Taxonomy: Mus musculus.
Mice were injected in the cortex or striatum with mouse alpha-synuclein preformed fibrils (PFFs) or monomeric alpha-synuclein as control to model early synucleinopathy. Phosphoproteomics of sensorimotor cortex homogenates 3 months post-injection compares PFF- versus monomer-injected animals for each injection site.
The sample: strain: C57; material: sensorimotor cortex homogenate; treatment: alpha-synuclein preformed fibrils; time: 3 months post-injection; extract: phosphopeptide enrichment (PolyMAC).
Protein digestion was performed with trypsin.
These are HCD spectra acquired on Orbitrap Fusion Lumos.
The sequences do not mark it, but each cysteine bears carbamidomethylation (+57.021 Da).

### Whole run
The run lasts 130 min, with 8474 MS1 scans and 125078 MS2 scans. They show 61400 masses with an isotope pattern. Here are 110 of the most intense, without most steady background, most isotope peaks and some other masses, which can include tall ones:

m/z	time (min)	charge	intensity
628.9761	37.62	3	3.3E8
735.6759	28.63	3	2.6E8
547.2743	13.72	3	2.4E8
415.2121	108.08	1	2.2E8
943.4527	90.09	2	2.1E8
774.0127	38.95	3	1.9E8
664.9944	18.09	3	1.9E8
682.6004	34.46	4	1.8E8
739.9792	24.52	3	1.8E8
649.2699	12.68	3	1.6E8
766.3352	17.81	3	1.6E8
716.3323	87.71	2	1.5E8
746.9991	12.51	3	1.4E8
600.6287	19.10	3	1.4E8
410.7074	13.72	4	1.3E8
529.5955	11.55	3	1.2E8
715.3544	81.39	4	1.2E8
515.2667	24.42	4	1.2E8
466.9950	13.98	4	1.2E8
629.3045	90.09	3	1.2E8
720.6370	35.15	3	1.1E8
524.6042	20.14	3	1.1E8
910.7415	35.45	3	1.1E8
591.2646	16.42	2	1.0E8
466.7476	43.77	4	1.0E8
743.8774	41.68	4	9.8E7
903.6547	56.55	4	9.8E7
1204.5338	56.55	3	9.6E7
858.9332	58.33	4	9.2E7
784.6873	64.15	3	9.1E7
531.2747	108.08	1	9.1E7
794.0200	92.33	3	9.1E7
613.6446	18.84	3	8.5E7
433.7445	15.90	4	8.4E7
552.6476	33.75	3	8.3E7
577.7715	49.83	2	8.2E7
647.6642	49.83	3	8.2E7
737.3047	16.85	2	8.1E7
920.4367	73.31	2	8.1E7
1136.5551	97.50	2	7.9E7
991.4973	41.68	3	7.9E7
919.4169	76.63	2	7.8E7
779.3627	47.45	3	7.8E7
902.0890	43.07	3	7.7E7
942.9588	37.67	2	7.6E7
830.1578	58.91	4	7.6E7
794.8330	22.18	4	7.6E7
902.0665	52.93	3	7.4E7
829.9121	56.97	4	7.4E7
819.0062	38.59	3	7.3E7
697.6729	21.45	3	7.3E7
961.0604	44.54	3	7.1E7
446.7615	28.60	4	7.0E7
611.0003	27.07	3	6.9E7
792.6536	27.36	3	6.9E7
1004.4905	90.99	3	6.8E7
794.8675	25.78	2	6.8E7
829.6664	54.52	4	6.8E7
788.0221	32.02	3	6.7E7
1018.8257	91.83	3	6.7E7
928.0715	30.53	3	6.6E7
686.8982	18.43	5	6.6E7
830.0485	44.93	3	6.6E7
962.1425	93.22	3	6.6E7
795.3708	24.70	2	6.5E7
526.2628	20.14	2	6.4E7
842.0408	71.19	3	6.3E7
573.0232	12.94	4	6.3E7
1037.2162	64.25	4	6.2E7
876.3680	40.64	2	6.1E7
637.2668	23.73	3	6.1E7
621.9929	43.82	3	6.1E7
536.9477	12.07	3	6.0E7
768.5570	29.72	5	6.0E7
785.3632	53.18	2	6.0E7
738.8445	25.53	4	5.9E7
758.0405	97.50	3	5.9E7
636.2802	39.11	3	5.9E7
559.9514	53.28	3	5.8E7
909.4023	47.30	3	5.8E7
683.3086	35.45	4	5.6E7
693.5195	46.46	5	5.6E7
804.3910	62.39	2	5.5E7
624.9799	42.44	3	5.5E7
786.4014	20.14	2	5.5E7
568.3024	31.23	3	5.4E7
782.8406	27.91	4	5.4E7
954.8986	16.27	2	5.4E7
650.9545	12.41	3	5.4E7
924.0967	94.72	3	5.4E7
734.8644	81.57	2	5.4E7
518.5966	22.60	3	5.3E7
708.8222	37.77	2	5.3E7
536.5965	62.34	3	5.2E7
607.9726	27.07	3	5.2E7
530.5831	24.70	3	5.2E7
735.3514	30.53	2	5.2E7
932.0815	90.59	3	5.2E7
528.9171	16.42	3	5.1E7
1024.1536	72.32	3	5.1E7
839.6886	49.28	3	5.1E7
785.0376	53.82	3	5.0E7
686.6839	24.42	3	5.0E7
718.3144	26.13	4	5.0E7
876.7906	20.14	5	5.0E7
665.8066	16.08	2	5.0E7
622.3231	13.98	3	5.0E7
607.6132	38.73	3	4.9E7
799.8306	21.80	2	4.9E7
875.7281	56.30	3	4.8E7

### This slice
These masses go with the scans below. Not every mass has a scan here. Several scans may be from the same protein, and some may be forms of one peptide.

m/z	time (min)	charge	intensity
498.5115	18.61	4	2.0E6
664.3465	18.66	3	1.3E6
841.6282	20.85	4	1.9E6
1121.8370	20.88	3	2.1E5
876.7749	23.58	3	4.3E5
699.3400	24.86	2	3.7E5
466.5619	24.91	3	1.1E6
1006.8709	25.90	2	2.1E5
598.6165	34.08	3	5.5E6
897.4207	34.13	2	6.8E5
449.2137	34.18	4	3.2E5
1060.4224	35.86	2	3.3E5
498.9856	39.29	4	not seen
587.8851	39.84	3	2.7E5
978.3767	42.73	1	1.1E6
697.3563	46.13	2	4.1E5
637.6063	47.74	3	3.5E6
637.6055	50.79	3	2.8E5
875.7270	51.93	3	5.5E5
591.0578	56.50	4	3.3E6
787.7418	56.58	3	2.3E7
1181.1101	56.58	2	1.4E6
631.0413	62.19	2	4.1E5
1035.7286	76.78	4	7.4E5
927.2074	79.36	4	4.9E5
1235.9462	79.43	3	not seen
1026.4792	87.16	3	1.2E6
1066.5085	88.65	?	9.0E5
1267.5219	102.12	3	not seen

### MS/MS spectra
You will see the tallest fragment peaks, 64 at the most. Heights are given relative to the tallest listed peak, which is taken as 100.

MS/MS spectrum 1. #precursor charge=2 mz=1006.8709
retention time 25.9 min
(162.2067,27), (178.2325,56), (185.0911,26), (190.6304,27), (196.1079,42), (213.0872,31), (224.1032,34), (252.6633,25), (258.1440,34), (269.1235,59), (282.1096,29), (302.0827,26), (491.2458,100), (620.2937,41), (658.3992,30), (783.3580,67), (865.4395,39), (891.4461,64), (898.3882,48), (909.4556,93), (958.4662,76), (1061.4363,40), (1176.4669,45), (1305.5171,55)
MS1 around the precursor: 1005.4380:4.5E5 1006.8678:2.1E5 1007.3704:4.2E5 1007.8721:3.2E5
Fragment assignments: 491.2458 is y4 | 620.2937 is y5 | 783.3580 is y6 | 898.3882 is y7 | 1061.4363 is y8 | 1176.4669 is y9 | 1305.5171 is y10 | 258.1440 is y2-H2O | 269.1235 is b4-H3PO4 | 185.0911 is internal-PD-CO | 213.0872 is internal-PD
Assignment: AAGS[+79.9663]PDEEDYDYESQEK, probability 0.99
Source protein: Microtubule-associated protein 1B (Map1b, P14873)

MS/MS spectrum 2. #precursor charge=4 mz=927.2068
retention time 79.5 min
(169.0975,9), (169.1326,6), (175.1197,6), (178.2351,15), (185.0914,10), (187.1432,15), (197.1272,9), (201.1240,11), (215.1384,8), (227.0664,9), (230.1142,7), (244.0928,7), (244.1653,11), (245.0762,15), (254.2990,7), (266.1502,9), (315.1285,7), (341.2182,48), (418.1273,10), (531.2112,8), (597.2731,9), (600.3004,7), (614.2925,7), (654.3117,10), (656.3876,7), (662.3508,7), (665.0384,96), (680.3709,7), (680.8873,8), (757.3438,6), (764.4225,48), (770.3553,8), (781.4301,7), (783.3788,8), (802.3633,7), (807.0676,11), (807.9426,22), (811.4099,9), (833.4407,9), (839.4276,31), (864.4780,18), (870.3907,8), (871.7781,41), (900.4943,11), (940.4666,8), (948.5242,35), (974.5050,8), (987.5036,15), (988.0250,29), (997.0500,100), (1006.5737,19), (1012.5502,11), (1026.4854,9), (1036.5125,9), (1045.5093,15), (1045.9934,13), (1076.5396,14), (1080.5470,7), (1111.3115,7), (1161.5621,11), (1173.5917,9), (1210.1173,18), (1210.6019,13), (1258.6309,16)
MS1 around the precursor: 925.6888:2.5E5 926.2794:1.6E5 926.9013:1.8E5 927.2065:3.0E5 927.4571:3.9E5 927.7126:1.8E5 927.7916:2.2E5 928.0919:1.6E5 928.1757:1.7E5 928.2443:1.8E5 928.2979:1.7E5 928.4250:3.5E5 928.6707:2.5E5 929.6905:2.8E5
Fragment assignments: 175.1197 is y1 | 680.3709 is y14++ | 764.4225 is y16++ | 807.9426 is y17++ | 864.4780 is y18++ | 948.5242 is y20++ | 997.0500 is y21++ | 665.0384 is y21+++ | 244.0928 is b2 | 315.1285 is b3 | 614.2925 is b5 | 227.0664 is b2-NH3 | 597.2731 is b5-NH3 | 230.1142 is internal-AGT | 266.1502 is internal-PPA
Assignment: QDALWIS[+79.9663]TSSAGTGGAEPPALSPAPASPARPVSPAPGR as its M+1 isotope, probability 0.30; QDALWISTS[+79.9663]SAGTGGAEPPALSPAPASPARPVSPAPGR as its M+1 isotope, probability 0.15; QDALWISTSS[+79.9663]AGTGGAEPPALSPAPASPARPVSPAPGR as its M+1 isotope, probability 0.15; QDALWIST[+79.9663]SSAGTGGAEPPALSPAPASPARPVSPAPGR as its M+1 isotope, probability 0.15
The doubt is over which residue is modified.
Source protein: Arf-GAP with GTPase, ANK repeat and PH domain-containing protein 2 (Agap2, Q3UHD9), if the peptide is right

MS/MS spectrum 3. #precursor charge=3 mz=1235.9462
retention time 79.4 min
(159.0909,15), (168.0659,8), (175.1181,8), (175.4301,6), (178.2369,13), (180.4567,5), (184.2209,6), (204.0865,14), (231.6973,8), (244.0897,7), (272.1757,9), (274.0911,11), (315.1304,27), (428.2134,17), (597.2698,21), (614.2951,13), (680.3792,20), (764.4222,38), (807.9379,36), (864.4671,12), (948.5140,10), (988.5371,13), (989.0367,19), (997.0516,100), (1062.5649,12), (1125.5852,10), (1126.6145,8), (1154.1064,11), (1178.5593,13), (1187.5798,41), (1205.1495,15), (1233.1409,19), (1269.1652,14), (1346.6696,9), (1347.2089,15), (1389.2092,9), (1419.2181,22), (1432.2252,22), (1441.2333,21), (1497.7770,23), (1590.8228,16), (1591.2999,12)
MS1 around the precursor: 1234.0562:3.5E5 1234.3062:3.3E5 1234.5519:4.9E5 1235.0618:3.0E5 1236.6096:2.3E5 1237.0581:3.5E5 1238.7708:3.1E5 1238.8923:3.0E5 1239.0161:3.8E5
Fragment assignments: 175.1181 is y1 | 680.3792 is y14++ | 764.4222 is y16++ | 807.9379 is y17++ | 864.4671 is y18++ | 948.5140 is y20++ | 997.0516 is y21++ | 1125.5852 is y24++ | 1154.1064 is y25++ | 1233.1409 is y27++ | 244.0897 is b2 | 315.1304 is b3 | 428.2134 is b4 | 614.2951 is b5 | 988.5371 is y21-NH3++ | 1346.6696 is y30-H3PO4++ | 597.2698 is b5-NH3 | 159.0909 is W immonium | 989.0367 is y21-NH3++ M+1
Assignment: QDALWISTS[+79.9663]SAGTGGAEPPALSPAPASPARPVSPAPGR as its M+1 isotope, probability 0.30; QDALWIS[+79.9663]TSSAGTGGAEPPALSPAPASPARPVSPAPGR as its M+1 isotope, probability 0.25; QDALWISTSS[+79.9663]AGTGGAEPPALSPAPASPARPVSPAPGR as its M+1 isotope, probability 0.20; QDALWIST[+79.9663]SSAGTGGAEPPALSPAPASPARPVSPAPGR as its M+1 isotope, probability 0.10
The doubt is over which residue is modified.
Source protein: Arf-GAP with GTPase, ANK repeat and PH domain-containing protein 2 (Agap2, Q3UHD9)

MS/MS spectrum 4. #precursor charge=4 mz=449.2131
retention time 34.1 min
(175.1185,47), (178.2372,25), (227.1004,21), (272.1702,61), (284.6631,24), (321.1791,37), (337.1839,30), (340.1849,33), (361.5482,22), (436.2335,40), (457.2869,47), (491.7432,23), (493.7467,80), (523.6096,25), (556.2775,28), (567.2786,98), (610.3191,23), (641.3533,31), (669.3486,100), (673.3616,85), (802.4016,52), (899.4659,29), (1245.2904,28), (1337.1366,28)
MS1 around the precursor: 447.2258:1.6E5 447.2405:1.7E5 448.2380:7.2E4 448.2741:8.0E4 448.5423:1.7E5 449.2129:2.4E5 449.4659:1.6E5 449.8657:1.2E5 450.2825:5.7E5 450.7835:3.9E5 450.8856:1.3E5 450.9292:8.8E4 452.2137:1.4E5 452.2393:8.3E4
Fragment assignments: 175.1185 is y1 | 272.1702 is y2 | 457.2869 is y4 | 673.3616 is y6 | 337.1839 is y6++ | 802.4016 is y7 | 284.6631 is y5-H2O++
Assignment: GAGSRLS[+79.9663]WPESEGKPR, probability 0.65; GAGS[+79.9663]RLSWPESEGKPR, probability 0.25
The doubt is over which residue is modified.
Source protein: Arf-GAP with GTPase, ANK repeat and PH domain-containing protein 2 (Agap2, Q3UHD9)

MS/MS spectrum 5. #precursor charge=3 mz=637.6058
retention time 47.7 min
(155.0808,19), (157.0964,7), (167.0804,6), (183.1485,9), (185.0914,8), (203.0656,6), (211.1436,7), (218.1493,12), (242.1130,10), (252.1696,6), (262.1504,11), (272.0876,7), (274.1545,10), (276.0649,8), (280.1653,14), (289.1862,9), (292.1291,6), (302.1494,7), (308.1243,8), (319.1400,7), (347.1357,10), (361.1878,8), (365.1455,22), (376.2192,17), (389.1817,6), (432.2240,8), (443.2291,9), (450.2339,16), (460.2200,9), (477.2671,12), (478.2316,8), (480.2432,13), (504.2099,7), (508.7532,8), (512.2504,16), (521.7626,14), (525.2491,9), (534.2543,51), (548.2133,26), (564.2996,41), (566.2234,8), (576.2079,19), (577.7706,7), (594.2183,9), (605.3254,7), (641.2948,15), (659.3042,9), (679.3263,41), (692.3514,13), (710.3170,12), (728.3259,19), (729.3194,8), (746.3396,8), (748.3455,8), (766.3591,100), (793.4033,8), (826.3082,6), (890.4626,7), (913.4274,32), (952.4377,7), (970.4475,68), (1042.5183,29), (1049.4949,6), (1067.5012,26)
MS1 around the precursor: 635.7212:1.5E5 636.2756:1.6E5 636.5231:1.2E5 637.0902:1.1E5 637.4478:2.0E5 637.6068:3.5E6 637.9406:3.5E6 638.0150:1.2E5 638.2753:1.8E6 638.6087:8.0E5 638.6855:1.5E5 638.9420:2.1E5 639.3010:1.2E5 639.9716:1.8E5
Fragment assignments: 218.1493 is y2 | 289.1862 is y3 | 376.2192 is y4 | 477.2671 is y5 | 564.2996 is y6 | 679.3263 is y7 | 766.3591 is y8 | 913.4274 is y9 | 970.4475 is y10 | 1067.5012 is y11 | 534.2543 is y11++ | 577.7706 is y12++ | 659.3042 is y13++ | 594.2183 is b5 | 748.3455 is y8-H2O | 952.4377 is y10-H2O | 1049.4949 is y11-H2O | 525.2491 is y11-H2O++ | 576.2079 is b5-H2O | 746.3396 is b7-H3PO4 | 826.3082 is b7-H2O | 566.2234 is a5 | 155.0808 is internal-PG | 157.0964 is internal-SP-CO | 167.0804 is internal-SP-H2O | 183.1485 is internal-PL-CO | 185.0914 is internal-SP | 203.0656 is internal-SD | 211.1436 is internal-PL | 242.1130 is internal-SPG | 292.1291 is internal-GFS | 302.1494 is internal-PGF | 389.1817 is internal-SPGF | 504.2099 is internal-PGFSD
Assignment: ESS[+79.9663]PLYSPGFSDSTSAAK, probability 0.75; ES[+79.9663]SPLYSPGFSDSTSAAK, probability 0.20
The doubt is over which residue is modified.
Source protein: Microtubule-associated protein 1B (Map1b, P14873)

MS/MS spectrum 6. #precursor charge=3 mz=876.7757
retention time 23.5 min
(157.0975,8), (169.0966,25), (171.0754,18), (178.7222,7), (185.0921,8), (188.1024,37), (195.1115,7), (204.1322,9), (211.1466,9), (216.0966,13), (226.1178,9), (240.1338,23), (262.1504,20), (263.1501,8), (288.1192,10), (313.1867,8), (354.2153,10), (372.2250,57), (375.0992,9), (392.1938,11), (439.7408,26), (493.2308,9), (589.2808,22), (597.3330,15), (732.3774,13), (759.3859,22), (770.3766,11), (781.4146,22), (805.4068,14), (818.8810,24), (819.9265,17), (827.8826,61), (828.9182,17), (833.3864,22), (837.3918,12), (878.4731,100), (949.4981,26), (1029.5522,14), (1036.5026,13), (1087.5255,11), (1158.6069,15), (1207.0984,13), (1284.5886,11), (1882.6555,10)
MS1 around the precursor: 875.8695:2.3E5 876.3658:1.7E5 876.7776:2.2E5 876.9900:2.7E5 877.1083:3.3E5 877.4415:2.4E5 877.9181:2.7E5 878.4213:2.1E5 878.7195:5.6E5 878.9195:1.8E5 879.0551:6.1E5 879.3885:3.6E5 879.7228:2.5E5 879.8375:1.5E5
Fragment assignments: 204.1322 is y2 | 372.2250 is y4 | 597.3330 is y7 | 781.4146 is y9 | 878.4731 is y10 | 439.7408 is y10++ | 949.4981 is y11 | 1087.5255 is y22++ | 1207.0984 is y25++ | 216.0966 is b2 | 262.1504 is y6-NH3++ | 1036.5026 is b21-NH3++ | 188.1024 is a2 | 157.0975 is internal-PS-CO | 169.0966 is internal-PA | 185.0921 is internal-PS | 195.1115 is internal-PP | 226.1178 is internal-GPA | 240.1338 is internal-PAA | 313.1867 is internal-PSK
Assignment: NTPAASTTQLKSS[+79.9663]PSKAPPSGPAPAGK, probability 0.35; NTPAASTTQLKSSPS[+79.9663]KAPPSGPAPAGK, probability 0.20; NTPAASTTQLKS[+79.9663]SPSKAPPSGPAPAGK, probability 0.15; NTPAAS[+79.9663]TTQLKSSPSKAPPSGPAPAGK, probability 0.10
The doubt is over which residue is modified.
Source protein: Coiled-coil and C2 domain-containing protein 1A (Cc2d1a, Q8K1A6)

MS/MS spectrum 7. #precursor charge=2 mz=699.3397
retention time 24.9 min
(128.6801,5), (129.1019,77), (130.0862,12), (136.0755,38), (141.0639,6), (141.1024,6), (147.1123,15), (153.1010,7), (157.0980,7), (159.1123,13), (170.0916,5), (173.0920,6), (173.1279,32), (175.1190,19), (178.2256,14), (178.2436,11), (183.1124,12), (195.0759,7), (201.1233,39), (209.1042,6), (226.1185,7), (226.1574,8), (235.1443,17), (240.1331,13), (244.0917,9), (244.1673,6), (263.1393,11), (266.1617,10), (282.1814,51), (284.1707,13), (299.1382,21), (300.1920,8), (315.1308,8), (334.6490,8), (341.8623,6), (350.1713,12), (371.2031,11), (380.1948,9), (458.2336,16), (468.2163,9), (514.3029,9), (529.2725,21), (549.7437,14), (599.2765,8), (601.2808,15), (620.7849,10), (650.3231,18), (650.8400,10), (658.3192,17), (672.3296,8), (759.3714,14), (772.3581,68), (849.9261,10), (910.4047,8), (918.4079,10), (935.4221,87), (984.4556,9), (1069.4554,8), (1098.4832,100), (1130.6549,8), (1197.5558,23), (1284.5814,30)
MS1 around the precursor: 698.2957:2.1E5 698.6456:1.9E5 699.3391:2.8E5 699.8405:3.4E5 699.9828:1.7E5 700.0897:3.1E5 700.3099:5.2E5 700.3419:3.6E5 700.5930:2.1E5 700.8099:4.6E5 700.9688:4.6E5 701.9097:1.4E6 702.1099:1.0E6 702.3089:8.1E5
Fragment assignments: 147.1123 is y1 | 284.1707 is y2 | 371.2031 is y3 | 458.2336 is y4 | 529.2725 is y5 | 658.3192 is y6 | 772.3581 is y7 | 935.4221 is y8 | 468.2163 is y8++ | 1098.4832 is y9 | 549.7437 is y9++ | 1197.5558 is y10 | 599.2765 is y10++ | 1284.5814 is y11 | 201.1233 is b2 | 300.1920 is b3 | 129.1019 is y1-H2O | 130.0862 is y1-NH3 | 266.1617 is y2-H2O | 183.1124 is b2-H2O | 282.1814 is b3-H2O | 173.1279 is a2 | 235.1443 is internal-VY-CO | 244.0917 is internal-NE | 263.1393 is internal-VY | 315.1308 is internal-NEA | 350.1713 is internal-SVY | 136.0755 is Y immonium
Assignment: ISVYYNEASSHK, probability 0.99
Source protein: Tubulin beta-3 chain (Tubb3, Q9ERD7)

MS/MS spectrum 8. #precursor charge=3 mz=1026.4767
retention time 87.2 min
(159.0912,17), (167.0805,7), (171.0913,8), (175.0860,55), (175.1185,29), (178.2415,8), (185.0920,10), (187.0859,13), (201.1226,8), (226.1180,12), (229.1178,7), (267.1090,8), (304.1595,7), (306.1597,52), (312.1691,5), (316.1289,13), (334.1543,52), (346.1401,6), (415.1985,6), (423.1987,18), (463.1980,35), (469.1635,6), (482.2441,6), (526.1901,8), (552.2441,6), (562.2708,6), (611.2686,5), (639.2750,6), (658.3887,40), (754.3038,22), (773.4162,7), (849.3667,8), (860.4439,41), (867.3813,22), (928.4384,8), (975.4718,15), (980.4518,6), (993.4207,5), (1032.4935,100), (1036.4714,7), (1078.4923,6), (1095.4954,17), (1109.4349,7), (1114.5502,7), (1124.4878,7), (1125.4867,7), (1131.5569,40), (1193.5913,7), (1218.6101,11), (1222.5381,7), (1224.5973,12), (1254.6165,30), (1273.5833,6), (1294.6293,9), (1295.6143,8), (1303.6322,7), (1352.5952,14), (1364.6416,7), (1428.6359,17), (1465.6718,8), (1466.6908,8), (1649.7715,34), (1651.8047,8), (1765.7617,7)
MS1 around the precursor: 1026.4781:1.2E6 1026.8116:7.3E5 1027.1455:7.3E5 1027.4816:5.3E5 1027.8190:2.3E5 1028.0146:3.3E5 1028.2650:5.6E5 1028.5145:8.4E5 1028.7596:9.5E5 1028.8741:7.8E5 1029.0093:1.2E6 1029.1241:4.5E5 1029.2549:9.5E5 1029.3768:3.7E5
Fragment assignments: 175.1185 is y1 | 304.1595 is y2 | 658.3887 is y5 | 773.4162 is y6 | 860.4439 is y7 | 975.4718 is y8 | 1032.4935 is y9 | 1131.5569 is y10 | 1294.6293 is y11 | 1465.6718 is y13 | 1649.7715 is y15 | 1036.4714 is y19++ | 334.1543 is b2 | 463.1980 is b3 | 562.2708 is b4 | 1428.6359 is b12 | 1114.5502 is y10-NH3 | 1125.4867 is b9-H2O | 1295.6143 is b11-H2O | 1765.7617 is b16-H2O | 306.1597 is a2 | 167.0805 is internal-PS-H2O | 185.0920 is internal-PS | 201.1226 is internal-IS | 229.1178 is internal-EV | 267.1090 is internal-EH | 316.1289 is internal-WE | 415.1985 is internal-WEV | 423.1987 is internal-HGID | 469.1635 is internal-SDEH | 159.0912 is W immonium
Assignment: FWEVISDEHGIDPSGNYVGDSDLQLER, probability 0.99
Source protein: Tubulin beta-3 chain (Tubb3, Q9ERD7)

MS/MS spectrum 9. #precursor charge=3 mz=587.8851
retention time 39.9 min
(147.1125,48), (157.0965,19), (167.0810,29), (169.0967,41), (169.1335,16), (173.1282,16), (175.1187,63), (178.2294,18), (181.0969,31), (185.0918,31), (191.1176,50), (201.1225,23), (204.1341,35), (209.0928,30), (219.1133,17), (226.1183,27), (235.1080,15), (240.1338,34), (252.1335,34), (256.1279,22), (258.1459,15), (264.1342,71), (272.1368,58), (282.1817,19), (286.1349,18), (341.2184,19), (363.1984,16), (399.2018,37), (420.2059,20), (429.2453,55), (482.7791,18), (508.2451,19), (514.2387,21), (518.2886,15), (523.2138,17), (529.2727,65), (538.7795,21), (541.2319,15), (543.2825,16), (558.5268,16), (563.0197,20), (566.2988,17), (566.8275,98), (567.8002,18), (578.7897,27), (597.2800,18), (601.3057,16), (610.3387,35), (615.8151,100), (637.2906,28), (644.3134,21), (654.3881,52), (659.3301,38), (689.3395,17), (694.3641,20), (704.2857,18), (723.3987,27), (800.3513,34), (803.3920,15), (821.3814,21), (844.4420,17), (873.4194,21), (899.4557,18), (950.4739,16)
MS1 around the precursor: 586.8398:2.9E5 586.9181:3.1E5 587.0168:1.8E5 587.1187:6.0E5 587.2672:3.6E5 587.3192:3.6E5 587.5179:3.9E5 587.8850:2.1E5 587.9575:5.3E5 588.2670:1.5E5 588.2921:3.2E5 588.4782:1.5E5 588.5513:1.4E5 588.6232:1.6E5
Fragment assignments: 147.1125 is y1 | 508.2451 is y4 | 637.2906 is y5 | 800.3513 is y6 | 258.1459 is y2-H2O | 167.0810 is b2-H3PO4 | 541.2319 is b6-H3PO4 | 704.2857 is b7-H3PO4
Assignment: S[+79.9663]PDTSAYCYETMEK, probability 0.45; SPDTSAY[+79.9663]CYETMEK, probability 0.25; SPDTS[+79.9663]AYCYETMEK, probability 0.15; SPDT[+79.9663]SAYCYETMEK, probability 0.05
The doubt is over which residue is modified.
Source protein: Microtubule-associated protein 1B (Map1b, P14873)

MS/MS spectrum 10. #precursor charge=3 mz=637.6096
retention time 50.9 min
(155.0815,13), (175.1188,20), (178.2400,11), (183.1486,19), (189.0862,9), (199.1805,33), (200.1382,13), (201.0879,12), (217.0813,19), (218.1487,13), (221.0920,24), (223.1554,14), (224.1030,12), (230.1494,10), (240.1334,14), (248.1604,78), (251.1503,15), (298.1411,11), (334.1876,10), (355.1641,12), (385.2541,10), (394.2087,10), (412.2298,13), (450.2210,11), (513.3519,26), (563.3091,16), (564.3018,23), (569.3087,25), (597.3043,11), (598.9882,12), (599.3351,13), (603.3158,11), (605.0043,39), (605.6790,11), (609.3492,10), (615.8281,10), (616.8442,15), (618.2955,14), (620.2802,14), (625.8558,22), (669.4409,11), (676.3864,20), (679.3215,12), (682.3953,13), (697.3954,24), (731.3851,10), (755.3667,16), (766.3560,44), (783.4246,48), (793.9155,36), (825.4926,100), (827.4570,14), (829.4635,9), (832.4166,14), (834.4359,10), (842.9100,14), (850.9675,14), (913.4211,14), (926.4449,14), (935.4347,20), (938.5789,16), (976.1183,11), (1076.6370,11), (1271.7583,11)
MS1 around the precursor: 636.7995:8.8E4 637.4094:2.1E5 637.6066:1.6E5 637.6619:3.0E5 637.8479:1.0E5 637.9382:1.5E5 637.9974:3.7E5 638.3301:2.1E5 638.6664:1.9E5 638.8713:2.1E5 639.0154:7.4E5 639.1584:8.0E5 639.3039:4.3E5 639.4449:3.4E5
Fragment assignments: 218.1487 is y2 | 564.3018 is y6 | 679.3215 is y7 | 766.3560 is y8 | 913.4211 is y9 | 217.0813 is b2 | 200.1382 is y2-H2O | 755.3667 is y15-H3PO4++ | 189.0862 is a2
Assignment: ESSPLYS[+79.9663]PGFSDSTSAAK, probability 0.70; ESS[+79.9663]PLYSPGFSDSTSAAK, probability 0.15
The doubt is over which residue is modified.
Source protein: Microtubule-associated protein 1B (Map1b, P14873)

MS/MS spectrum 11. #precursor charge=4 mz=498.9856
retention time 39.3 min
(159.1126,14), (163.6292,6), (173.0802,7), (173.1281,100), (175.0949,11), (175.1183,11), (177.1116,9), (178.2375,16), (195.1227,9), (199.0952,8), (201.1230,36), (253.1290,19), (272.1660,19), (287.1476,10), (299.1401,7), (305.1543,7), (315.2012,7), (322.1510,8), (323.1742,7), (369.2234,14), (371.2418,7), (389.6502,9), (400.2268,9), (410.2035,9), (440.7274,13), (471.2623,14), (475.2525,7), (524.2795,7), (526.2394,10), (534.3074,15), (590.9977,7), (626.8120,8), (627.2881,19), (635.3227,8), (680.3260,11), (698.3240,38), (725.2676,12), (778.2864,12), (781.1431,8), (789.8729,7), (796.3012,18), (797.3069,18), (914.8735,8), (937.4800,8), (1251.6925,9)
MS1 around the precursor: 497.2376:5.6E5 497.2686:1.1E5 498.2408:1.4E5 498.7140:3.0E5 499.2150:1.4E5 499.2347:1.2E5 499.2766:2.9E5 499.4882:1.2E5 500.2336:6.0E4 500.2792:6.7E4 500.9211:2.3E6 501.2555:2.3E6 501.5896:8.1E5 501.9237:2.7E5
Fragment assignments: 175.1183 is y1 | 371.2418 is y3 | 534.3074 is y4 | 400.2268 is y6++ | 627.2881 is y10++ | 201.1230 is b2 | 635.3227 is y11-H3PO4++ | 173.1281 is a2
Assignment: ISVYYNEAS[+79.9663]SHKYVPR, probability 0.50; ISVYYNEASS[+79.9663]HKYVPR, probability 0.35
The doubt is over which residue is modified.
Source protein: Tubulin beta-3 chain (Tubb3, Q9ERD7)

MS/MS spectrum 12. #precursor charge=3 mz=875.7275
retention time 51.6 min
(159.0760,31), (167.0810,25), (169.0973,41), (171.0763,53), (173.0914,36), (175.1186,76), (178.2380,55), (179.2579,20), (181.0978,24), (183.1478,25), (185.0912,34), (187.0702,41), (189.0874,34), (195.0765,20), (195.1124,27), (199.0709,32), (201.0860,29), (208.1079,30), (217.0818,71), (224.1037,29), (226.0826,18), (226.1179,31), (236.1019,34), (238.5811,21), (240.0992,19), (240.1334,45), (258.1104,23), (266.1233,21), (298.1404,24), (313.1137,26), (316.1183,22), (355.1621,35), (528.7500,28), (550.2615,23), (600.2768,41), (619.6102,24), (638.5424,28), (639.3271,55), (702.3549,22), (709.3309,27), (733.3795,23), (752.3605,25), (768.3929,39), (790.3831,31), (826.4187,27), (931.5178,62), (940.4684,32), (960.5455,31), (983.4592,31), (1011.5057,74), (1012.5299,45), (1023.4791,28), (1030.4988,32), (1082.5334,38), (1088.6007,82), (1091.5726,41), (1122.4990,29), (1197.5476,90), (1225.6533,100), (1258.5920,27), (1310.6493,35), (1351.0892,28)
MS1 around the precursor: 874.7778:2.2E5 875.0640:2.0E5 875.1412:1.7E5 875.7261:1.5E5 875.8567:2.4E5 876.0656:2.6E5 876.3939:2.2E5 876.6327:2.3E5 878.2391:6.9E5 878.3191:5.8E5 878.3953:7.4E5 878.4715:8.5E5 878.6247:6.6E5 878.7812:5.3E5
Fragment assignments: 175.1186 is y1 | 639.3271 is y5 | 940.4684 is y8 | 1011.5057 is y9 | 1082.5334 is y10 | 1197.5476 is y11 | 1310.6493 is y12 | 355.1621 is b4-H3PO4
Assignment: ET[+79.9663]AAAHQASSSPPIDAATAEPYGFR, probability 0.35; ETAAAHQASSS[+79.9663]PPIDAATAEPYGFR, probability 0.35; ETAAAHQASS[+79.9663]SPPIDAATAEPYGFR, probability 0.10; ETAAAHQAS[+79.9663]SSPPIDAATAEPYGFR, probability 0.10
The doubt is over which residue is modified.
Source protein: Microtubule-associated protein 1B (Map1b, P14873)

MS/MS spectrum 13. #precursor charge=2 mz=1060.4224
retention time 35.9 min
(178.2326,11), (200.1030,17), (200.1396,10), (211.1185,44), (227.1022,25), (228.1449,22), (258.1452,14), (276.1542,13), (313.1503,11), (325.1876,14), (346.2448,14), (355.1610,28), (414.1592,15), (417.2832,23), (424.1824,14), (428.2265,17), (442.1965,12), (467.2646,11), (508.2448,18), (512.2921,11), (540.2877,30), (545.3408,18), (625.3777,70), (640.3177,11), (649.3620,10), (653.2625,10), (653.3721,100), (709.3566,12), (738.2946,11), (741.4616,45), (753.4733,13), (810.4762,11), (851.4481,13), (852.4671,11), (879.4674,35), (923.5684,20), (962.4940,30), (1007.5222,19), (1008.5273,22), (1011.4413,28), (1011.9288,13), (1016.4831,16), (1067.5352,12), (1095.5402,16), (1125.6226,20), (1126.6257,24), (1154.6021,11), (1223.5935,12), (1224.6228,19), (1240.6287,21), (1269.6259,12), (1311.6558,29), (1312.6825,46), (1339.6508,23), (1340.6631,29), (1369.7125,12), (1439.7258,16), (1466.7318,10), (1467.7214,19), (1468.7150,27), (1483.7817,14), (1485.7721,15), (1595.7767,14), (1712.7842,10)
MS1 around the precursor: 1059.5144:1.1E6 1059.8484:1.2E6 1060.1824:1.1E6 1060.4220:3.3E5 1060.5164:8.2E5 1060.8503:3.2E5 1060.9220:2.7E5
Fragment assignments: 276.1542 is y2 | 508.2448 is y4 | 738.2946 is b6 | 258.1452 is y2-H2O | 428.2265 is b4-H3PO4 | 640.3177 is b6-H3PO4 | 1011.4413 is prec-H3PO4++
Assignment: TTRS[+79.9663]PDTSAYCYETMEK, probability 0.60; T[+79.9663]TRSPDTSAYCYETMEK, probability 0.20; TT[+79.9663]RSPDTSAYCYETMEK, probability 0.05
The doubt is over which residue is modified.
Source protein: Microtubule-associated protein 1B (Map1b, P14873)

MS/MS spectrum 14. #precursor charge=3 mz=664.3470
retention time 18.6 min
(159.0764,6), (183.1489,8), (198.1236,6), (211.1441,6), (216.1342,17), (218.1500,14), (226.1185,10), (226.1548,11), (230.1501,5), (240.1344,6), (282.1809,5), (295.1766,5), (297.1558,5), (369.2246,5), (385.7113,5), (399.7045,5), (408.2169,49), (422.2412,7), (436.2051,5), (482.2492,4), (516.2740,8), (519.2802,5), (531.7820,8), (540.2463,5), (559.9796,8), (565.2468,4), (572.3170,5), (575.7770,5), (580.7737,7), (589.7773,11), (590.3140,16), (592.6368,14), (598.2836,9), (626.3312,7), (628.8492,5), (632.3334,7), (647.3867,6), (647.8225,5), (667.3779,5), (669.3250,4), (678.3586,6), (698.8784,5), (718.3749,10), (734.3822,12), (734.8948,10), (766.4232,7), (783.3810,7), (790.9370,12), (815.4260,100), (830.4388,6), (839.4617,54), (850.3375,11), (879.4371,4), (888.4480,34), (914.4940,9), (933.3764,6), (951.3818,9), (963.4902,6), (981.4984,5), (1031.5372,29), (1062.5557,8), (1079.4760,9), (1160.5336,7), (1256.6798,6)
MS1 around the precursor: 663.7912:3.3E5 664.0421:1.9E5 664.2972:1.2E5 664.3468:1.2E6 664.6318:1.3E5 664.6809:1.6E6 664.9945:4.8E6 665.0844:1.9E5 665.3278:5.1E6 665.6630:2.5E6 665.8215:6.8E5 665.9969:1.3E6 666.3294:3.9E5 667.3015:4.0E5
Fragment assignments: 436.2051 is y4 | 565.2468 is y5 | 1031.5372 is y10 | 516.2740 is y10++ | 1256.6798 is y12 | 628.8492 is y12++ | 783.3810 is y15++ | 888.4480 is y17++ | 592.6368 is y17+++ | 216.1342 is b2 | 698.8784 is y14-H3PO4++ | 734.3822 is y15-H3PO4++ | 790.9370 is y16-H3PO4++ | 839.4617 is y17-H3PO4++ | 879.4371 is y17-H2O++ | 198.1236 is b2-H2O | 295.1766 is b3-H2O | 226.1185 is internal-PGA | 282.1809 is internal-PLA
Assignment: SKPLAAS[+79.9663]PKPGALKESSDK, probability 0.90
Source protein: Microtubule-associated protein 1B (Map1b, P14873)

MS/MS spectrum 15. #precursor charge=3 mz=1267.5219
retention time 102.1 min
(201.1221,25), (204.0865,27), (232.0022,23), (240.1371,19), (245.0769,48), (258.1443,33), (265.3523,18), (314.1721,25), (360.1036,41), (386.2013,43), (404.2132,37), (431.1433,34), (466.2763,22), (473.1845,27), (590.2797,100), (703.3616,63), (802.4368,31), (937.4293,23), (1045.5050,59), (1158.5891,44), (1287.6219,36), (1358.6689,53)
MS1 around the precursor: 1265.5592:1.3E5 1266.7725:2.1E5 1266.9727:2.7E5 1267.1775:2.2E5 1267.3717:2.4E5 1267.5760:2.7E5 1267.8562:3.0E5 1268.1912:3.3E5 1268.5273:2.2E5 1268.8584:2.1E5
Fragment assignments: 404.2132 is y3 | 590.2797 is y5 | 703.3616 is y6 | 802.4368 is y7 | 1045.5050 is y9 | 1158.5891 is y10 | 1287.6219 is y11 | 1358.6689 is y12 | 473.1845 is b4 | 258.1443 is y2-NH3 | 386.2013 is y3-H2O | 201.1221 is a2 | 245.0769 is internal-DE | 360.1036 is internal-DED
Assignment: DLDEDEEGT[+79.9663]DEDDVEADEDLLAELNEVLGEEQK, probability 0.90
Source protein: Coiled-coil and C2 domain-containing protein 1A (Cc2d1a, Q8K1A6)

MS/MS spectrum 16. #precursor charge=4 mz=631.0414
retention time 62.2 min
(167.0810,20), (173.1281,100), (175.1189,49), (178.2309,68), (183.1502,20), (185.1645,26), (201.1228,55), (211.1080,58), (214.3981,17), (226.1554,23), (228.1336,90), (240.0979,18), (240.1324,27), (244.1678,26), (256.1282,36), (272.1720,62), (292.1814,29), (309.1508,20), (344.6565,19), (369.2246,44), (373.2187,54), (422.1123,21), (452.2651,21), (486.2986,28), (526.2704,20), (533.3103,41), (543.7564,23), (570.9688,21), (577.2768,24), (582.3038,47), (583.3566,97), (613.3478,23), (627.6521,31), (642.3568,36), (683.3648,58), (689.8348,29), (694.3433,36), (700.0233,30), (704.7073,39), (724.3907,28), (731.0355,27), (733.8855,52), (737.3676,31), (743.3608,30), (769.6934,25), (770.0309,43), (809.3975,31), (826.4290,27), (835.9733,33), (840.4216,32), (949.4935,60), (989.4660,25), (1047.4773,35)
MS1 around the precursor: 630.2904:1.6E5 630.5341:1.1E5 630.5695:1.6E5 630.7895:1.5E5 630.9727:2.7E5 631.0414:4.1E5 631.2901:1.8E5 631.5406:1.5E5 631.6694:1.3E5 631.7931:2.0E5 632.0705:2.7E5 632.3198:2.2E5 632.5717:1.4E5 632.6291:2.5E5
Fragment assignments: 175.1189 is y1 | 272.1720 is y2 | 373.2187 is y3 | 486.2986 is y4 | 583.3566 is y5 | 292.1814 is y5++ | 228.1336 is b2 | 743.3608 is b7 | 1047.4773 is y9-H3PO4 | 211.1080 is b2-NH3
Assignment: VQSLEGEKLS[+79.9663]PKS[+79.9663]DIS[+79.9663]PLTPR, probability 0.75
Source protein: Microtubule-associated protein 1B (Map1b, P14873), if the peptide is right

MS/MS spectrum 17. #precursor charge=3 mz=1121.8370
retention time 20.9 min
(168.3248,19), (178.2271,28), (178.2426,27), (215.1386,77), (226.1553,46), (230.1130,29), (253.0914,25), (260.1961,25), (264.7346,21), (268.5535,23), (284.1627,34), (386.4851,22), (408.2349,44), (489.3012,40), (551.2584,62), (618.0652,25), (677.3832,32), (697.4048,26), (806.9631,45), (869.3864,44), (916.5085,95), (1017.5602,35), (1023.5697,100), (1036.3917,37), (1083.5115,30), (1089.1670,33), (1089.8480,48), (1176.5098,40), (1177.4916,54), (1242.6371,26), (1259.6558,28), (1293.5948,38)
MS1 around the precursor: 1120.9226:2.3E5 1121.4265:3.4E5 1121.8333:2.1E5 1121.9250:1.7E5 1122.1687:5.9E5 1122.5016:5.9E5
Fragment assignments: 260.1961 is y2 | 489.3012 is y4 | 677.3832 is y6 | 916.5085 is y9 | 1017.5602 is y10 | 1259.6558 is y12 | 806.9631 is y15++ | 551.2584 is b5 | 1242.6371 is y12-NH3 | 1293.5948 is y24-H3PO4++ | 1036.3917 is b10-H3PO4 | 1089.1670 is prec-H3PO4+++ | 230.1130 is internal-AAS
Assignment: LANHDEGS[+79.9663]DDEEEETPKKQNTPAASTTQLK, probability 0.80; LANHDEGSDDEEEET[+79.9663]PKKQNTPAASTTQLK, probability 0.10
The doubt is over which residue is modified.
Source protein: Coiled-coil and C2 domain-containing protein 1A (Cc2d1a, Q8K1A6)

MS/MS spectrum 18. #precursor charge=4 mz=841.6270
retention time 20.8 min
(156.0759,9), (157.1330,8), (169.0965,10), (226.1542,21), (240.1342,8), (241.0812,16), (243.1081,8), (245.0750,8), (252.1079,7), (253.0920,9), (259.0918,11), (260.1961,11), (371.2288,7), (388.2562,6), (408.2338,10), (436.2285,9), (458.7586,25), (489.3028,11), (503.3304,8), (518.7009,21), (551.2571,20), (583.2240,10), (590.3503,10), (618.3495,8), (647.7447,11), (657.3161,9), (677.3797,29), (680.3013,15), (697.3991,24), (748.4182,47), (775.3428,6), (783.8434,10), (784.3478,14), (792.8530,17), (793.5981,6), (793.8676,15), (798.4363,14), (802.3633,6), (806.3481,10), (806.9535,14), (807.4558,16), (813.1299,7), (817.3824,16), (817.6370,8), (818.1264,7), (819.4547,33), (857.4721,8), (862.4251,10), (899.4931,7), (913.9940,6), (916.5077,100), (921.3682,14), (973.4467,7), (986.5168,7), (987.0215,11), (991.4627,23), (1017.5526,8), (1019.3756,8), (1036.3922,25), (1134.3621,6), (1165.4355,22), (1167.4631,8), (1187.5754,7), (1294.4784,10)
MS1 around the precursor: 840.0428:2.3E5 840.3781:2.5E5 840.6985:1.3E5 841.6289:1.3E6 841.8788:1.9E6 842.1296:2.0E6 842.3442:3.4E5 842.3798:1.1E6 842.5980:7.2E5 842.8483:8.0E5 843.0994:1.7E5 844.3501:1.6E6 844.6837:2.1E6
Fragment assignments: 260.1961 is y2 | 388.2562 is y3 | 489.3028 is y4 | 590.3503 is y5 | 677.3797 is y6 | 748.4182 is y7 | 819.4547 is y8 | 916.5077 is y9 | 458.7586 is y9++ | 1017.5526 is y10 | 806.9535 is y15++ | 857.4721 is y16++ | 986.5168 is y18++ | 436.2285 is b4 | 551.2571 is b5 | 680.3013 is b6 | 1134.3621 is b10 | 371.2288 is y3-NH3 | 798.4363 is y15-NH3++ | 806.3481 is b8-H3PO4 | 921.3682 is b9-H3PO4 | 1036.3922 is b10-H3PO4 | 518.7009 is b10-H3PO4++ | 1165.4355 is b11-H3PO4 | 583.2240 is b11-H3PO4++ | 1294.4784 is b12-H3PO4 | 647.7447 is b12-H3PO4++ | 157.1330 is a2 | 408.2338 is a4 | 169.0965 is internal-PA | 226.1542 is internal-PK | 240.1342 is internal-PAA | 241.0812 is internal-EE-H2O | 243.1081 is internal-QN | 245.0750 is internal-DE | 252.1079 is internal-NH | 253.0920 is internal-HD | 259.0918 is internal-EE | 697.3991 is internal-PKKQNT | 807.4558 is y15++ M+1 | 987.0215 is y18++ M+1
Assignment: LANHDEGS[+79.9663]DDEEEETPKKQNTPAASTTQLK, probability 0.99
Source protein: Coiled-coil and C2 domain-containing protein 1A (Cc2d1a, Q8K1A6)

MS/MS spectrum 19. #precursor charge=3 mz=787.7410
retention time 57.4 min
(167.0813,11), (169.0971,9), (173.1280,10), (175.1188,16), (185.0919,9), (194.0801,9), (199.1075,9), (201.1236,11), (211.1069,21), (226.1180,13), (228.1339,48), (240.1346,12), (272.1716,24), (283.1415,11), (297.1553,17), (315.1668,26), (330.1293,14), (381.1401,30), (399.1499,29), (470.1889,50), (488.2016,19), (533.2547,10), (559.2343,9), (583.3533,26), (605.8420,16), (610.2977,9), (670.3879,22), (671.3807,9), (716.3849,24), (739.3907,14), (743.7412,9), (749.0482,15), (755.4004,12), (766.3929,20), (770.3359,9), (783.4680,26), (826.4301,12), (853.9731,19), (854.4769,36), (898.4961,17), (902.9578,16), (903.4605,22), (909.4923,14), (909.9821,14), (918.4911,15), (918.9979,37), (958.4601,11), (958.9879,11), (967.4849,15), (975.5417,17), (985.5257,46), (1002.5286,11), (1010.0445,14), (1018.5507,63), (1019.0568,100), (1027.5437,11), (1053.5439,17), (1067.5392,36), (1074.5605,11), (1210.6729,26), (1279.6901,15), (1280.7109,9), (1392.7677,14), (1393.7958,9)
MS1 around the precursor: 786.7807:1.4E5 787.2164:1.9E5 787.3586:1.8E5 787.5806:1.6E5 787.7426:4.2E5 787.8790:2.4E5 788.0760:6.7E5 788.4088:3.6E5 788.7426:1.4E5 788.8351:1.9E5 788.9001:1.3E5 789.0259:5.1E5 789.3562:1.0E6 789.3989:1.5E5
Fragment assignments: 175.1188 is y1 | 272.1716 is y2 | 583.3533 is y5 | 670.3879 is y6 | 783.4680 is y7 | 898.4961 is y8 | 985.5257 is y9 | 1210.6729 is y11 | 605.8420 is y11++ | 902.9578 is y16++ | 967.4849 is y17++ | 1067.5392 is y19++ | 228.1339 is b2 | 315.1668 is b3 | 1279.6901 is y12-H3PO4 | 1392.7677 is y13-H3PO4 | 853.9731 is y16-H3PO4++ | 918.4911 is y17-H3PO4++ | 1018.5507 is y19-H3PO4++ | 211.1069 is b2-NH3 | 297.1553 is b3-H2O | 1053.5439 is b10-H3PO4 | 167.0813 is internal-SP-H2O | 173.1280 is internal-SL-CO | 185.0919 is internal-SP | 199.1075 is internal-TP | 201.1236 is internal-SL | 854.4769 is y16-H3PO4++ M+1 | 903.4605 is y16++ M+1 | 1019.0568 is y19-H3PO4++ M+1
Assignment: VQSLEGEKLS[+79.9663]PKSDISPLTPR, probability 0.99
Source protein: Microtubule-associated protein 1B (Map1b, P14873)

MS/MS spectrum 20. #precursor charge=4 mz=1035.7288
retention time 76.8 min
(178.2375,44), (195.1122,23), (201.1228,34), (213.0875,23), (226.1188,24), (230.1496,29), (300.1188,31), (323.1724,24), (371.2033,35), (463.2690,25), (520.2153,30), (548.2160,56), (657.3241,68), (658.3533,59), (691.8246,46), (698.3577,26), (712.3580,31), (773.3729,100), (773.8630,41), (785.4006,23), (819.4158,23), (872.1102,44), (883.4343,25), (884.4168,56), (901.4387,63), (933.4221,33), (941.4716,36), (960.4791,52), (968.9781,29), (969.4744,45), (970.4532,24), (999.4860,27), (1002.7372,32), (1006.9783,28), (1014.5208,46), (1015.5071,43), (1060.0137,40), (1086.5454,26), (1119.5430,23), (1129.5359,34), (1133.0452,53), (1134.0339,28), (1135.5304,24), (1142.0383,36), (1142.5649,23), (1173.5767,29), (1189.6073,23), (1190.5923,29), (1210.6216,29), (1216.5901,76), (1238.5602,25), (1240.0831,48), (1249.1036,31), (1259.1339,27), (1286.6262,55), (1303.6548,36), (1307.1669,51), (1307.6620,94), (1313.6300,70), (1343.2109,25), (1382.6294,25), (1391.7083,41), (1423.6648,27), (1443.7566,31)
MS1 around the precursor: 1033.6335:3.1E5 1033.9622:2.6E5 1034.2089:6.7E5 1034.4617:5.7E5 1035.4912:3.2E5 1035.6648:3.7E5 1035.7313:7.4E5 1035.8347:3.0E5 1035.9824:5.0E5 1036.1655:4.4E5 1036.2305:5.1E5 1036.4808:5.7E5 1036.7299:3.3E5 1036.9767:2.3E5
Fragment assignments: 371.2033 is y3 | 658.3533 is y6 | 773.3729 is y7 | 901.4387 is y8 | 1014.5208 is y9 | 1129.5359 is y10 | 1216.5901 is y11 | 1313.6300 is y12 | 657.3241 is y12++ | 1190.5923 is b12 | 1303.6548 is b13 | 883.4343 is y8-H2O | 884.4168 is y8-NH3 | 1382.6294 is y13-H3PO4 | 691.8246 is y13-H3PO4++ | 548.2160 is b5-NH3 | 1173.5767 is b12-NH3 | 1286.6262 is b13-NH3 | 712.3580 is b14-NH3++ | 819.4158 is b16-NH3++ | 968.9781 is b19-H2O++ | 969.4744 is b19-NH3++ | 1133.0452 is b22-NH3++ | 1240.0831 is b24-NH3++ | 201.1228 is internal-SL | 213.0875 is internal-PD | 300.1188 is internal-SPD
Assignment: QSPDHPTLGASVLHITENGPTEVDYS[+79.9663]PSDIQDSSLSHK as its M+1 isotope, probability 0.30; QSPDHPTLGASVLHIT[+79.9663]ENGPTEVDYSPSDIQDSSLSHK as its M+1 isotope, probability 0.25; QS[+79.9663]PDHPTLGASVLHITENGPTEVDYSPSDIQDSSLSHK as its M+1 isotope, probability 0.10; QSPDHPTLGASVLHITEN[+0.9840]GPT[+79.9663]EVDYSPSDIQDSSLSHK, probability 0.05
Source protein: Microtubule-associated protein 1B (Map1b, P14873), if the peptide is right

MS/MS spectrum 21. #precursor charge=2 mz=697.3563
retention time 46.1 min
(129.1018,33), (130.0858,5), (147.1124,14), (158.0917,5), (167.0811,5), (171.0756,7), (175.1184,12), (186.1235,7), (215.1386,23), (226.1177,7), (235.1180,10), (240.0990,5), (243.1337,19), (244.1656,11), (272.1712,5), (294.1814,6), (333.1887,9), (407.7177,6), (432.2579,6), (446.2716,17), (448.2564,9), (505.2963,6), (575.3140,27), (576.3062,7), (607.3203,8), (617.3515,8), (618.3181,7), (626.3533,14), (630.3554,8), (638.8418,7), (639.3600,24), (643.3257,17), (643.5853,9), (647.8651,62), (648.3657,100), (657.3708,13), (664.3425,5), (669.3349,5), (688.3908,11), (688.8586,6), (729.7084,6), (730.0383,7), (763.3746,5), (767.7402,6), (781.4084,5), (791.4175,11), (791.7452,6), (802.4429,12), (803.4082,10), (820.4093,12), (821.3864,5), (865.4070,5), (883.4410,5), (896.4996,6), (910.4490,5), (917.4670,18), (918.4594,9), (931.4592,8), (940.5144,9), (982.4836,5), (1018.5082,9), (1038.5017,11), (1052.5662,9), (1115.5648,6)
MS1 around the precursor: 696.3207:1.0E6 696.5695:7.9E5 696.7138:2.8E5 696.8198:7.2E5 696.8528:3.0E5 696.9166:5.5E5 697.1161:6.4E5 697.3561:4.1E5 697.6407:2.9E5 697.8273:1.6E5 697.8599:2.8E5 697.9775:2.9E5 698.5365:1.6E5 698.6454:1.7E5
Fragment assignments: 147.1124 is y1 | 244.1656 is y2 | 781.4084 is y6 | 910.4490 is y7 | 1038.5017 is y9 | 576.3062 is y10++ | 243.1337 is b2 | 129.1018 is y1-H2O | 130.0858 is y1-NH3 | 763.3746 is y6-H2O | 940.5144 is y9-H3PO4 | 1052.5662 is b10-H3PO4 | 575.3140 is b11-H3PO4++ | 215.1386 is a2 | 648.3657 is prec-H3PO4++
Assignment: ELLGAELRTS[+79.9663]PK, probability 0.60; ELLGAELRT[+79.9663]SPK, probability 0.35
The doubt is over which residue is modified.
Source protein: Arf-GAP with GTPase, ANK repeat and PH domain-containing protein 2 (Agap2, Q3UHD9)

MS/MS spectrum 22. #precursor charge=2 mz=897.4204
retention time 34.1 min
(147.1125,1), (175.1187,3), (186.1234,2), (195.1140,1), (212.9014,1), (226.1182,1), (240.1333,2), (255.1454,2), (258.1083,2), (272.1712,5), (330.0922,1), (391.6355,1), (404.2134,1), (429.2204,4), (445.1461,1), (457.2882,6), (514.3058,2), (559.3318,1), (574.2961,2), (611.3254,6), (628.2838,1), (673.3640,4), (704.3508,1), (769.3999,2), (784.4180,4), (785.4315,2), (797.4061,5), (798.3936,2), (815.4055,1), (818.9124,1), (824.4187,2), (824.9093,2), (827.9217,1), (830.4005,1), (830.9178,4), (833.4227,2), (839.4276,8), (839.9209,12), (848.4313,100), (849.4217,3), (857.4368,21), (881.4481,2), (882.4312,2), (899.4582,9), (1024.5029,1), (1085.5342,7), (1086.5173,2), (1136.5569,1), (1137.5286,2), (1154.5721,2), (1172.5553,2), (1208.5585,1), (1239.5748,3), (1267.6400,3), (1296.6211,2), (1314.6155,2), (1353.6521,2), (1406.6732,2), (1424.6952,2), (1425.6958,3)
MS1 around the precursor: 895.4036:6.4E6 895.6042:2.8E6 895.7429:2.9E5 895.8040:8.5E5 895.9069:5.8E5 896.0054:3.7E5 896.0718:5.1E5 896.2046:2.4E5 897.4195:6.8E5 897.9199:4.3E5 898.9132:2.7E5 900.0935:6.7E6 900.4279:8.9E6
Fragment assignments: 175.1187 is y1 | 272.1712 is y2 | 457.2882 is y4 | 673.3640 is y6 | 899.4582 is y8 | 1085.5342 is y9 | 429.2204 is b5 | 255.1454 is y2-NH3 | 881.4481 is y8-H2O | 882.4312 is y8-NH3 | 1267.6400 is y11-H3PO4 | 611.3254 is b7-H3PO4 | 797.4061 is b8-H3PO4 | 1239.5748 is b12-H3PO4 | 1424.6952 is b14-H3PO4 | 848.4313 is prec-H3PO4++ | 186.1234 is internal-GK | 1425.6958 is b14-H3PO4 M+1
Assignment: GAGSRLS[+79.9663]WPESEGKPR, probability 0.95
Source protein: Arf-GAP with GTPase, ANK repeat and PH domain-containing protein 2 (Agap2, Q3UHD9)

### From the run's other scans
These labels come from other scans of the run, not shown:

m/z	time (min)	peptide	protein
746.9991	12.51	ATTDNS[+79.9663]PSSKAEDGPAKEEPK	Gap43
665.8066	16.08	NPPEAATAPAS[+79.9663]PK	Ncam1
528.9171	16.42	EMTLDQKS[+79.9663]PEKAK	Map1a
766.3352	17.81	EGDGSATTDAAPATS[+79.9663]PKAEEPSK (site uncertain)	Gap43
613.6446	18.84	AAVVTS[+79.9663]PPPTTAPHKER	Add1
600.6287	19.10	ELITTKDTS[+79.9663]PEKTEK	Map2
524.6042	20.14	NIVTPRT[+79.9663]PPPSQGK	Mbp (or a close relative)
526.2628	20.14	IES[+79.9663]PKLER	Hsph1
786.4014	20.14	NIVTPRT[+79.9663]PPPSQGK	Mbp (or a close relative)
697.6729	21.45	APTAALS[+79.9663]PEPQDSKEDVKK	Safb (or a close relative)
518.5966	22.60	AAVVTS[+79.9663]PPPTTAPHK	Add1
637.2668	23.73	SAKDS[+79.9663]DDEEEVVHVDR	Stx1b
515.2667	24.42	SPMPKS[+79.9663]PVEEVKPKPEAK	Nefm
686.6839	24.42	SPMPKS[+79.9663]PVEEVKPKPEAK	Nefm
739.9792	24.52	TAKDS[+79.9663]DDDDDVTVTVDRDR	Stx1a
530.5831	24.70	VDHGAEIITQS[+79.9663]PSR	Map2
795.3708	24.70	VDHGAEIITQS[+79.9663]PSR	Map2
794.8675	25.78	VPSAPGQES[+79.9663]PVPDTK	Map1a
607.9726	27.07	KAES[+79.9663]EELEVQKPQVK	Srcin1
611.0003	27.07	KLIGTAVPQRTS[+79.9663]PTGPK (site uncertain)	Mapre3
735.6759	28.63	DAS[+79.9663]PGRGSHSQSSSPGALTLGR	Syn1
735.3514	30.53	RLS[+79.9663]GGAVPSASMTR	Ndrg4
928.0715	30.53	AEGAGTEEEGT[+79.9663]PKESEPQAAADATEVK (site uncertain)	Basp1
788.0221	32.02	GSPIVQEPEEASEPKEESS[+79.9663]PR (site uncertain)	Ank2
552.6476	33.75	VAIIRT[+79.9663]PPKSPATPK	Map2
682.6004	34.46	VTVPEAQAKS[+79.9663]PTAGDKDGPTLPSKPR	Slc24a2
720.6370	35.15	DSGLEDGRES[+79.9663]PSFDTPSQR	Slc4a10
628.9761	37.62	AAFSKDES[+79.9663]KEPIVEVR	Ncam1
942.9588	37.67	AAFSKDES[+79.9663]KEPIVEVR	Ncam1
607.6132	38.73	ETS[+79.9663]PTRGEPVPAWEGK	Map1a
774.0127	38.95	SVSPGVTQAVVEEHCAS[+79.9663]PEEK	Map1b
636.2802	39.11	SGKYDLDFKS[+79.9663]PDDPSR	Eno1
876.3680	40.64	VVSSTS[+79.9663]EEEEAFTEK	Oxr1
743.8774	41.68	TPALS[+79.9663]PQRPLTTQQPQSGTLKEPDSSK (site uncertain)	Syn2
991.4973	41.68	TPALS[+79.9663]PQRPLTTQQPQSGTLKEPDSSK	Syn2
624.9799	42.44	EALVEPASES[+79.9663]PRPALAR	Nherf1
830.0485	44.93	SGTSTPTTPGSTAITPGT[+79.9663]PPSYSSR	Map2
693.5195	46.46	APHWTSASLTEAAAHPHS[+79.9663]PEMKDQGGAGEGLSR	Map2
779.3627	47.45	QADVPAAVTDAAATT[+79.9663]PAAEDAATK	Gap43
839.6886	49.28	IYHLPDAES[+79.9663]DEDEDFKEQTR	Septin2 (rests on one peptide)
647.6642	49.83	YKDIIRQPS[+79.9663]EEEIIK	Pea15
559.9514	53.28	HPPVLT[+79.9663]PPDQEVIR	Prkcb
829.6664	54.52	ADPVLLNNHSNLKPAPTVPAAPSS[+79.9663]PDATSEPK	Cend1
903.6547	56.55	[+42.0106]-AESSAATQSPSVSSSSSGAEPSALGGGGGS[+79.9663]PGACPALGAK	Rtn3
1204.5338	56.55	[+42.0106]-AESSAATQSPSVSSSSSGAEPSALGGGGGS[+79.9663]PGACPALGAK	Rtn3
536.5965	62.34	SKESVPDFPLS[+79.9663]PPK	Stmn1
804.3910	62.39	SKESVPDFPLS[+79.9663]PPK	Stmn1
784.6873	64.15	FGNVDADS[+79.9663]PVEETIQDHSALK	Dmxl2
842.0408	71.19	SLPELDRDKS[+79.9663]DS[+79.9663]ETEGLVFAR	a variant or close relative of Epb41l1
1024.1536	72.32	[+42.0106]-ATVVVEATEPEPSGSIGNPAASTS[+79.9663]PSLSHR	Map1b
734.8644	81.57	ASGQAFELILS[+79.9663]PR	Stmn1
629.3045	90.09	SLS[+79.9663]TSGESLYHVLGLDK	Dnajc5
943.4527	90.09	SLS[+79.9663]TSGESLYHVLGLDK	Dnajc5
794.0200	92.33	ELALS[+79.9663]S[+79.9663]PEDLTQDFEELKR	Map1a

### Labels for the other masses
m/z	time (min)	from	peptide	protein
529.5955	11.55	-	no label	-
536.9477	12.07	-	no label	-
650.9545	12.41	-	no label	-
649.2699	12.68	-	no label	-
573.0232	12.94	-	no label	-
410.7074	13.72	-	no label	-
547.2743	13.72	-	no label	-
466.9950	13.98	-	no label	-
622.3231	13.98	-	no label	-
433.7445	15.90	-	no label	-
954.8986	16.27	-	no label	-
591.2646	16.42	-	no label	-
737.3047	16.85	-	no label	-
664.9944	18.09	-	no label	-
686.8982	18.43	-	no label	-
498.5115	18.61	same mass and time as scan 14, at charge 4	SKPLAAS[+79.9663]PKPGALKESSDK	Map1b
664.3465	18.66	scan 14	SKPLAAS[+79.9663]PKPGALKESSDK	Map1b
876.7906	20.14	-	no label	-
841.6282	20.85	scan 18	LANHDEGS[+79.9663]DDEEEETPKKQNTPAASTTQLK	Cc2d1a
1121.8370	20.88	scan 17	LANHDEGS[+79.9663]DDEEEETPKKQNTPAASTTQLK (site uncertain)	Cc2d1a
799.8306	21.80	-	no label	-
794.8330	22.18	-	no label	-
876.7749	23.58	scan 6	NTPAASTTQLKSS[+79.9663]PSKAPPSGPAPAGK (site uncertain)	Cc2d1a
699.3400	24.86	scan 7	ISVYYNEASSHK	Tubb3
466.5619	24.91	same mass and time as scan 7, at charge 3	ISVYYNEASSHK	Tubb3
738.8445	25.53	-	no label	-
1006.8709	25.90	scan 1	AAGS[+79.9663]PDEEDYDYESQEK	Map1b
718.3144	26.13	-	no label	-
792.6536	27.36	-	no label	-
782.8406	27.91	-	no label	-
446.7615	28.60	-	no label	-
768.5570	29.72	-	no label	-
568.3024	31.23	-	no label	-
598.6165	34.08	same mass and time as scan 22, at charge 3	GAGSRLS[+79.9663]WPESEGKPR	Agap2
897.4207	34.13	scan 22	GAGSRLS[+79.9663]WPESEGKPR	Agap2
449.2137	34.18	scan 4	GAGSRLS[+79.9663]WPESEGKPR (site uncertain)	Agap2
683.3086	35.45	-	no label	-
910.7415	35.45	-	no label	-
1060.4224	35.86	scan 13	TTRS[+79.9663]PDTSAYCYETMEK (site uncertain)	Map1b
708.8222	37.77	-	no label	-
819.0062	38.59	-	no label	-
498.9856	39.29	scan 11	ISVYYNEAS[+79.9663]SHKYVPR (site uncertain)	Tubb3
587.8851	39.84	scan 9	S[+79.9663]PDTSAYCYETMEK (site uncertain)	Map1b
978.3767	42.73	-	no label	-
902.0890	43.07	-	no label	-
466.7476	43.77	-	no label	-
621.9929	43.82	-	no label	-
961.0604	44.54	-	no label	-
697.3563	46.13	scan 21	ELLGAELRTS[+79.9663]PK (site uncertain)	Agap2
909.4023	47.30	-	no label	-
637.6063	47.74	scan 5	ESS[+79.9663]PLYSPGFSDSTSAAK (site uncertain)	Map1b
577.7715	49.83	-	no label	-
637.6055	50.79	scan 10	ESSPLYS[+79.9663]PGFSDSTSAAK (site uncertain)	Map1b
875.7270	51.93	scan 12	ET[+79.9663]AAAHQASSSPPIDAATAEPYGFR (site uncertain)	Map1b
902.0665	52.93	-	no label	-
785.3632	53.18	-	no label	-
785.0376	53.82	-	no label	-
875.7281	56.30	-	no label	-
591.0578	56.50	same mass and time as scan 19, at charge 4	VQSLEGEKLS[+79.9663]PKSDISPLTPR	Map1b
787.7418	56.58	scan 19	VQSLEGEKLS[+79.9663]PKSDISPLTPR	Map1b
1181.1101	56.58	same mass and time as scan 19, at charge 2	VQSLEGEKLS[+79.9663]PKSDISPLTPR	Map1b
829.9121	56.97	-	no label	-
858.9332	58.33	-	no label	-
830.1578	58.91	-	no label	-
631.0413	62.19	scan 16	VQSLEGEKLS[+79.9663]PKS[+79.9663]DIS[+79.9663]PLTPR (uncertain)	Map1b, if the peptide is right
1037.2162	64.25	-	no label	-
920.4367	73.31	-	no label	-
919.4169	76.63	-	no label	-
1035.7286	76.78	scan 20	QSPDHPTLGASVLHITENGPTEVDYS[+79.9663]PSDIQDSSLSHK as its M+1 isotope (only a guess)	Map1b, if the peptide is right
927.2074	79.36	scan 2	QDALWIS[+79.9663]TSSAGTGGAEPPALSPAPASPARPVSPAPGR as its M+1 isotope (only a guess)	Agap2, if the peptide is right
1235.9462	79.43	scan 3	QDALWISTS[+79.9663]SAGTGGAEPPALSPAPASPARPVSPAPGR as its M+1 isotope (site uncertain)	Agap2
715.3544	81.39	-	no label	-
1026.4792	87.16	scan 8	FWEVISDEHGIDPSGNYVGDSDLQLER	Tubb3
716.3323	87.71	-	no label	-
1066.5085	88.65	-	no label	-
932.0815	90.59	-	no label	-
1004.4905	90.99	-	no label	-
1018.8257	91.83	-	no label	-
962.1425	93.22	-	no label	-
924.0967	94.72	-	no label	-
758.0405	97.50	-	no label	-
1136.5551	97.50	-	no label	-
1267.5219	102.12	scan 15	DLDEDEEGT[+79.9663]DEDDVEADEDLLAELNEVLGEEQK	Cc2d1a
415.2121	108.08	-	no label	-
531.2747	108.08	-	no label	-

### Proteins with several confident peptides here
- Scans 1, 5, 9, 10, 12, 13, 14 and 19: 7 peptides of Microtubule-associated protein 1B (Map1b, P14873). These scans cover residues 1766-1829, 1874-1890, 2027-2043 and 2261-2279 of its 2464 residues. Scans 16 and 20 may belong here too.
- Scans 3, 4, 21 and 22: 3 peptides of Arf-GAP with GTPase, ANK repeat and PH domain-containing protein 2 (Agap2, Q3UHD9). These scans cover residues 73-110, 205-220 and 373-384 of its 1186 residues. Scan 2 may belong here too.
- Scans 6, 15, 17 and 18: 3 peptides of Coiled-coil and C2 domain-containing protein 1A (Cc2d1a, Q8K1A6). These scans cover residues 83-115 and 428-473 of its 943 residues.
- Scans 7, 8 and 11: 3 peptides of Tubulin beta-3 chain (Tubb3, Q9ERD7). These scans cover residues 20-62 of its 450 residues.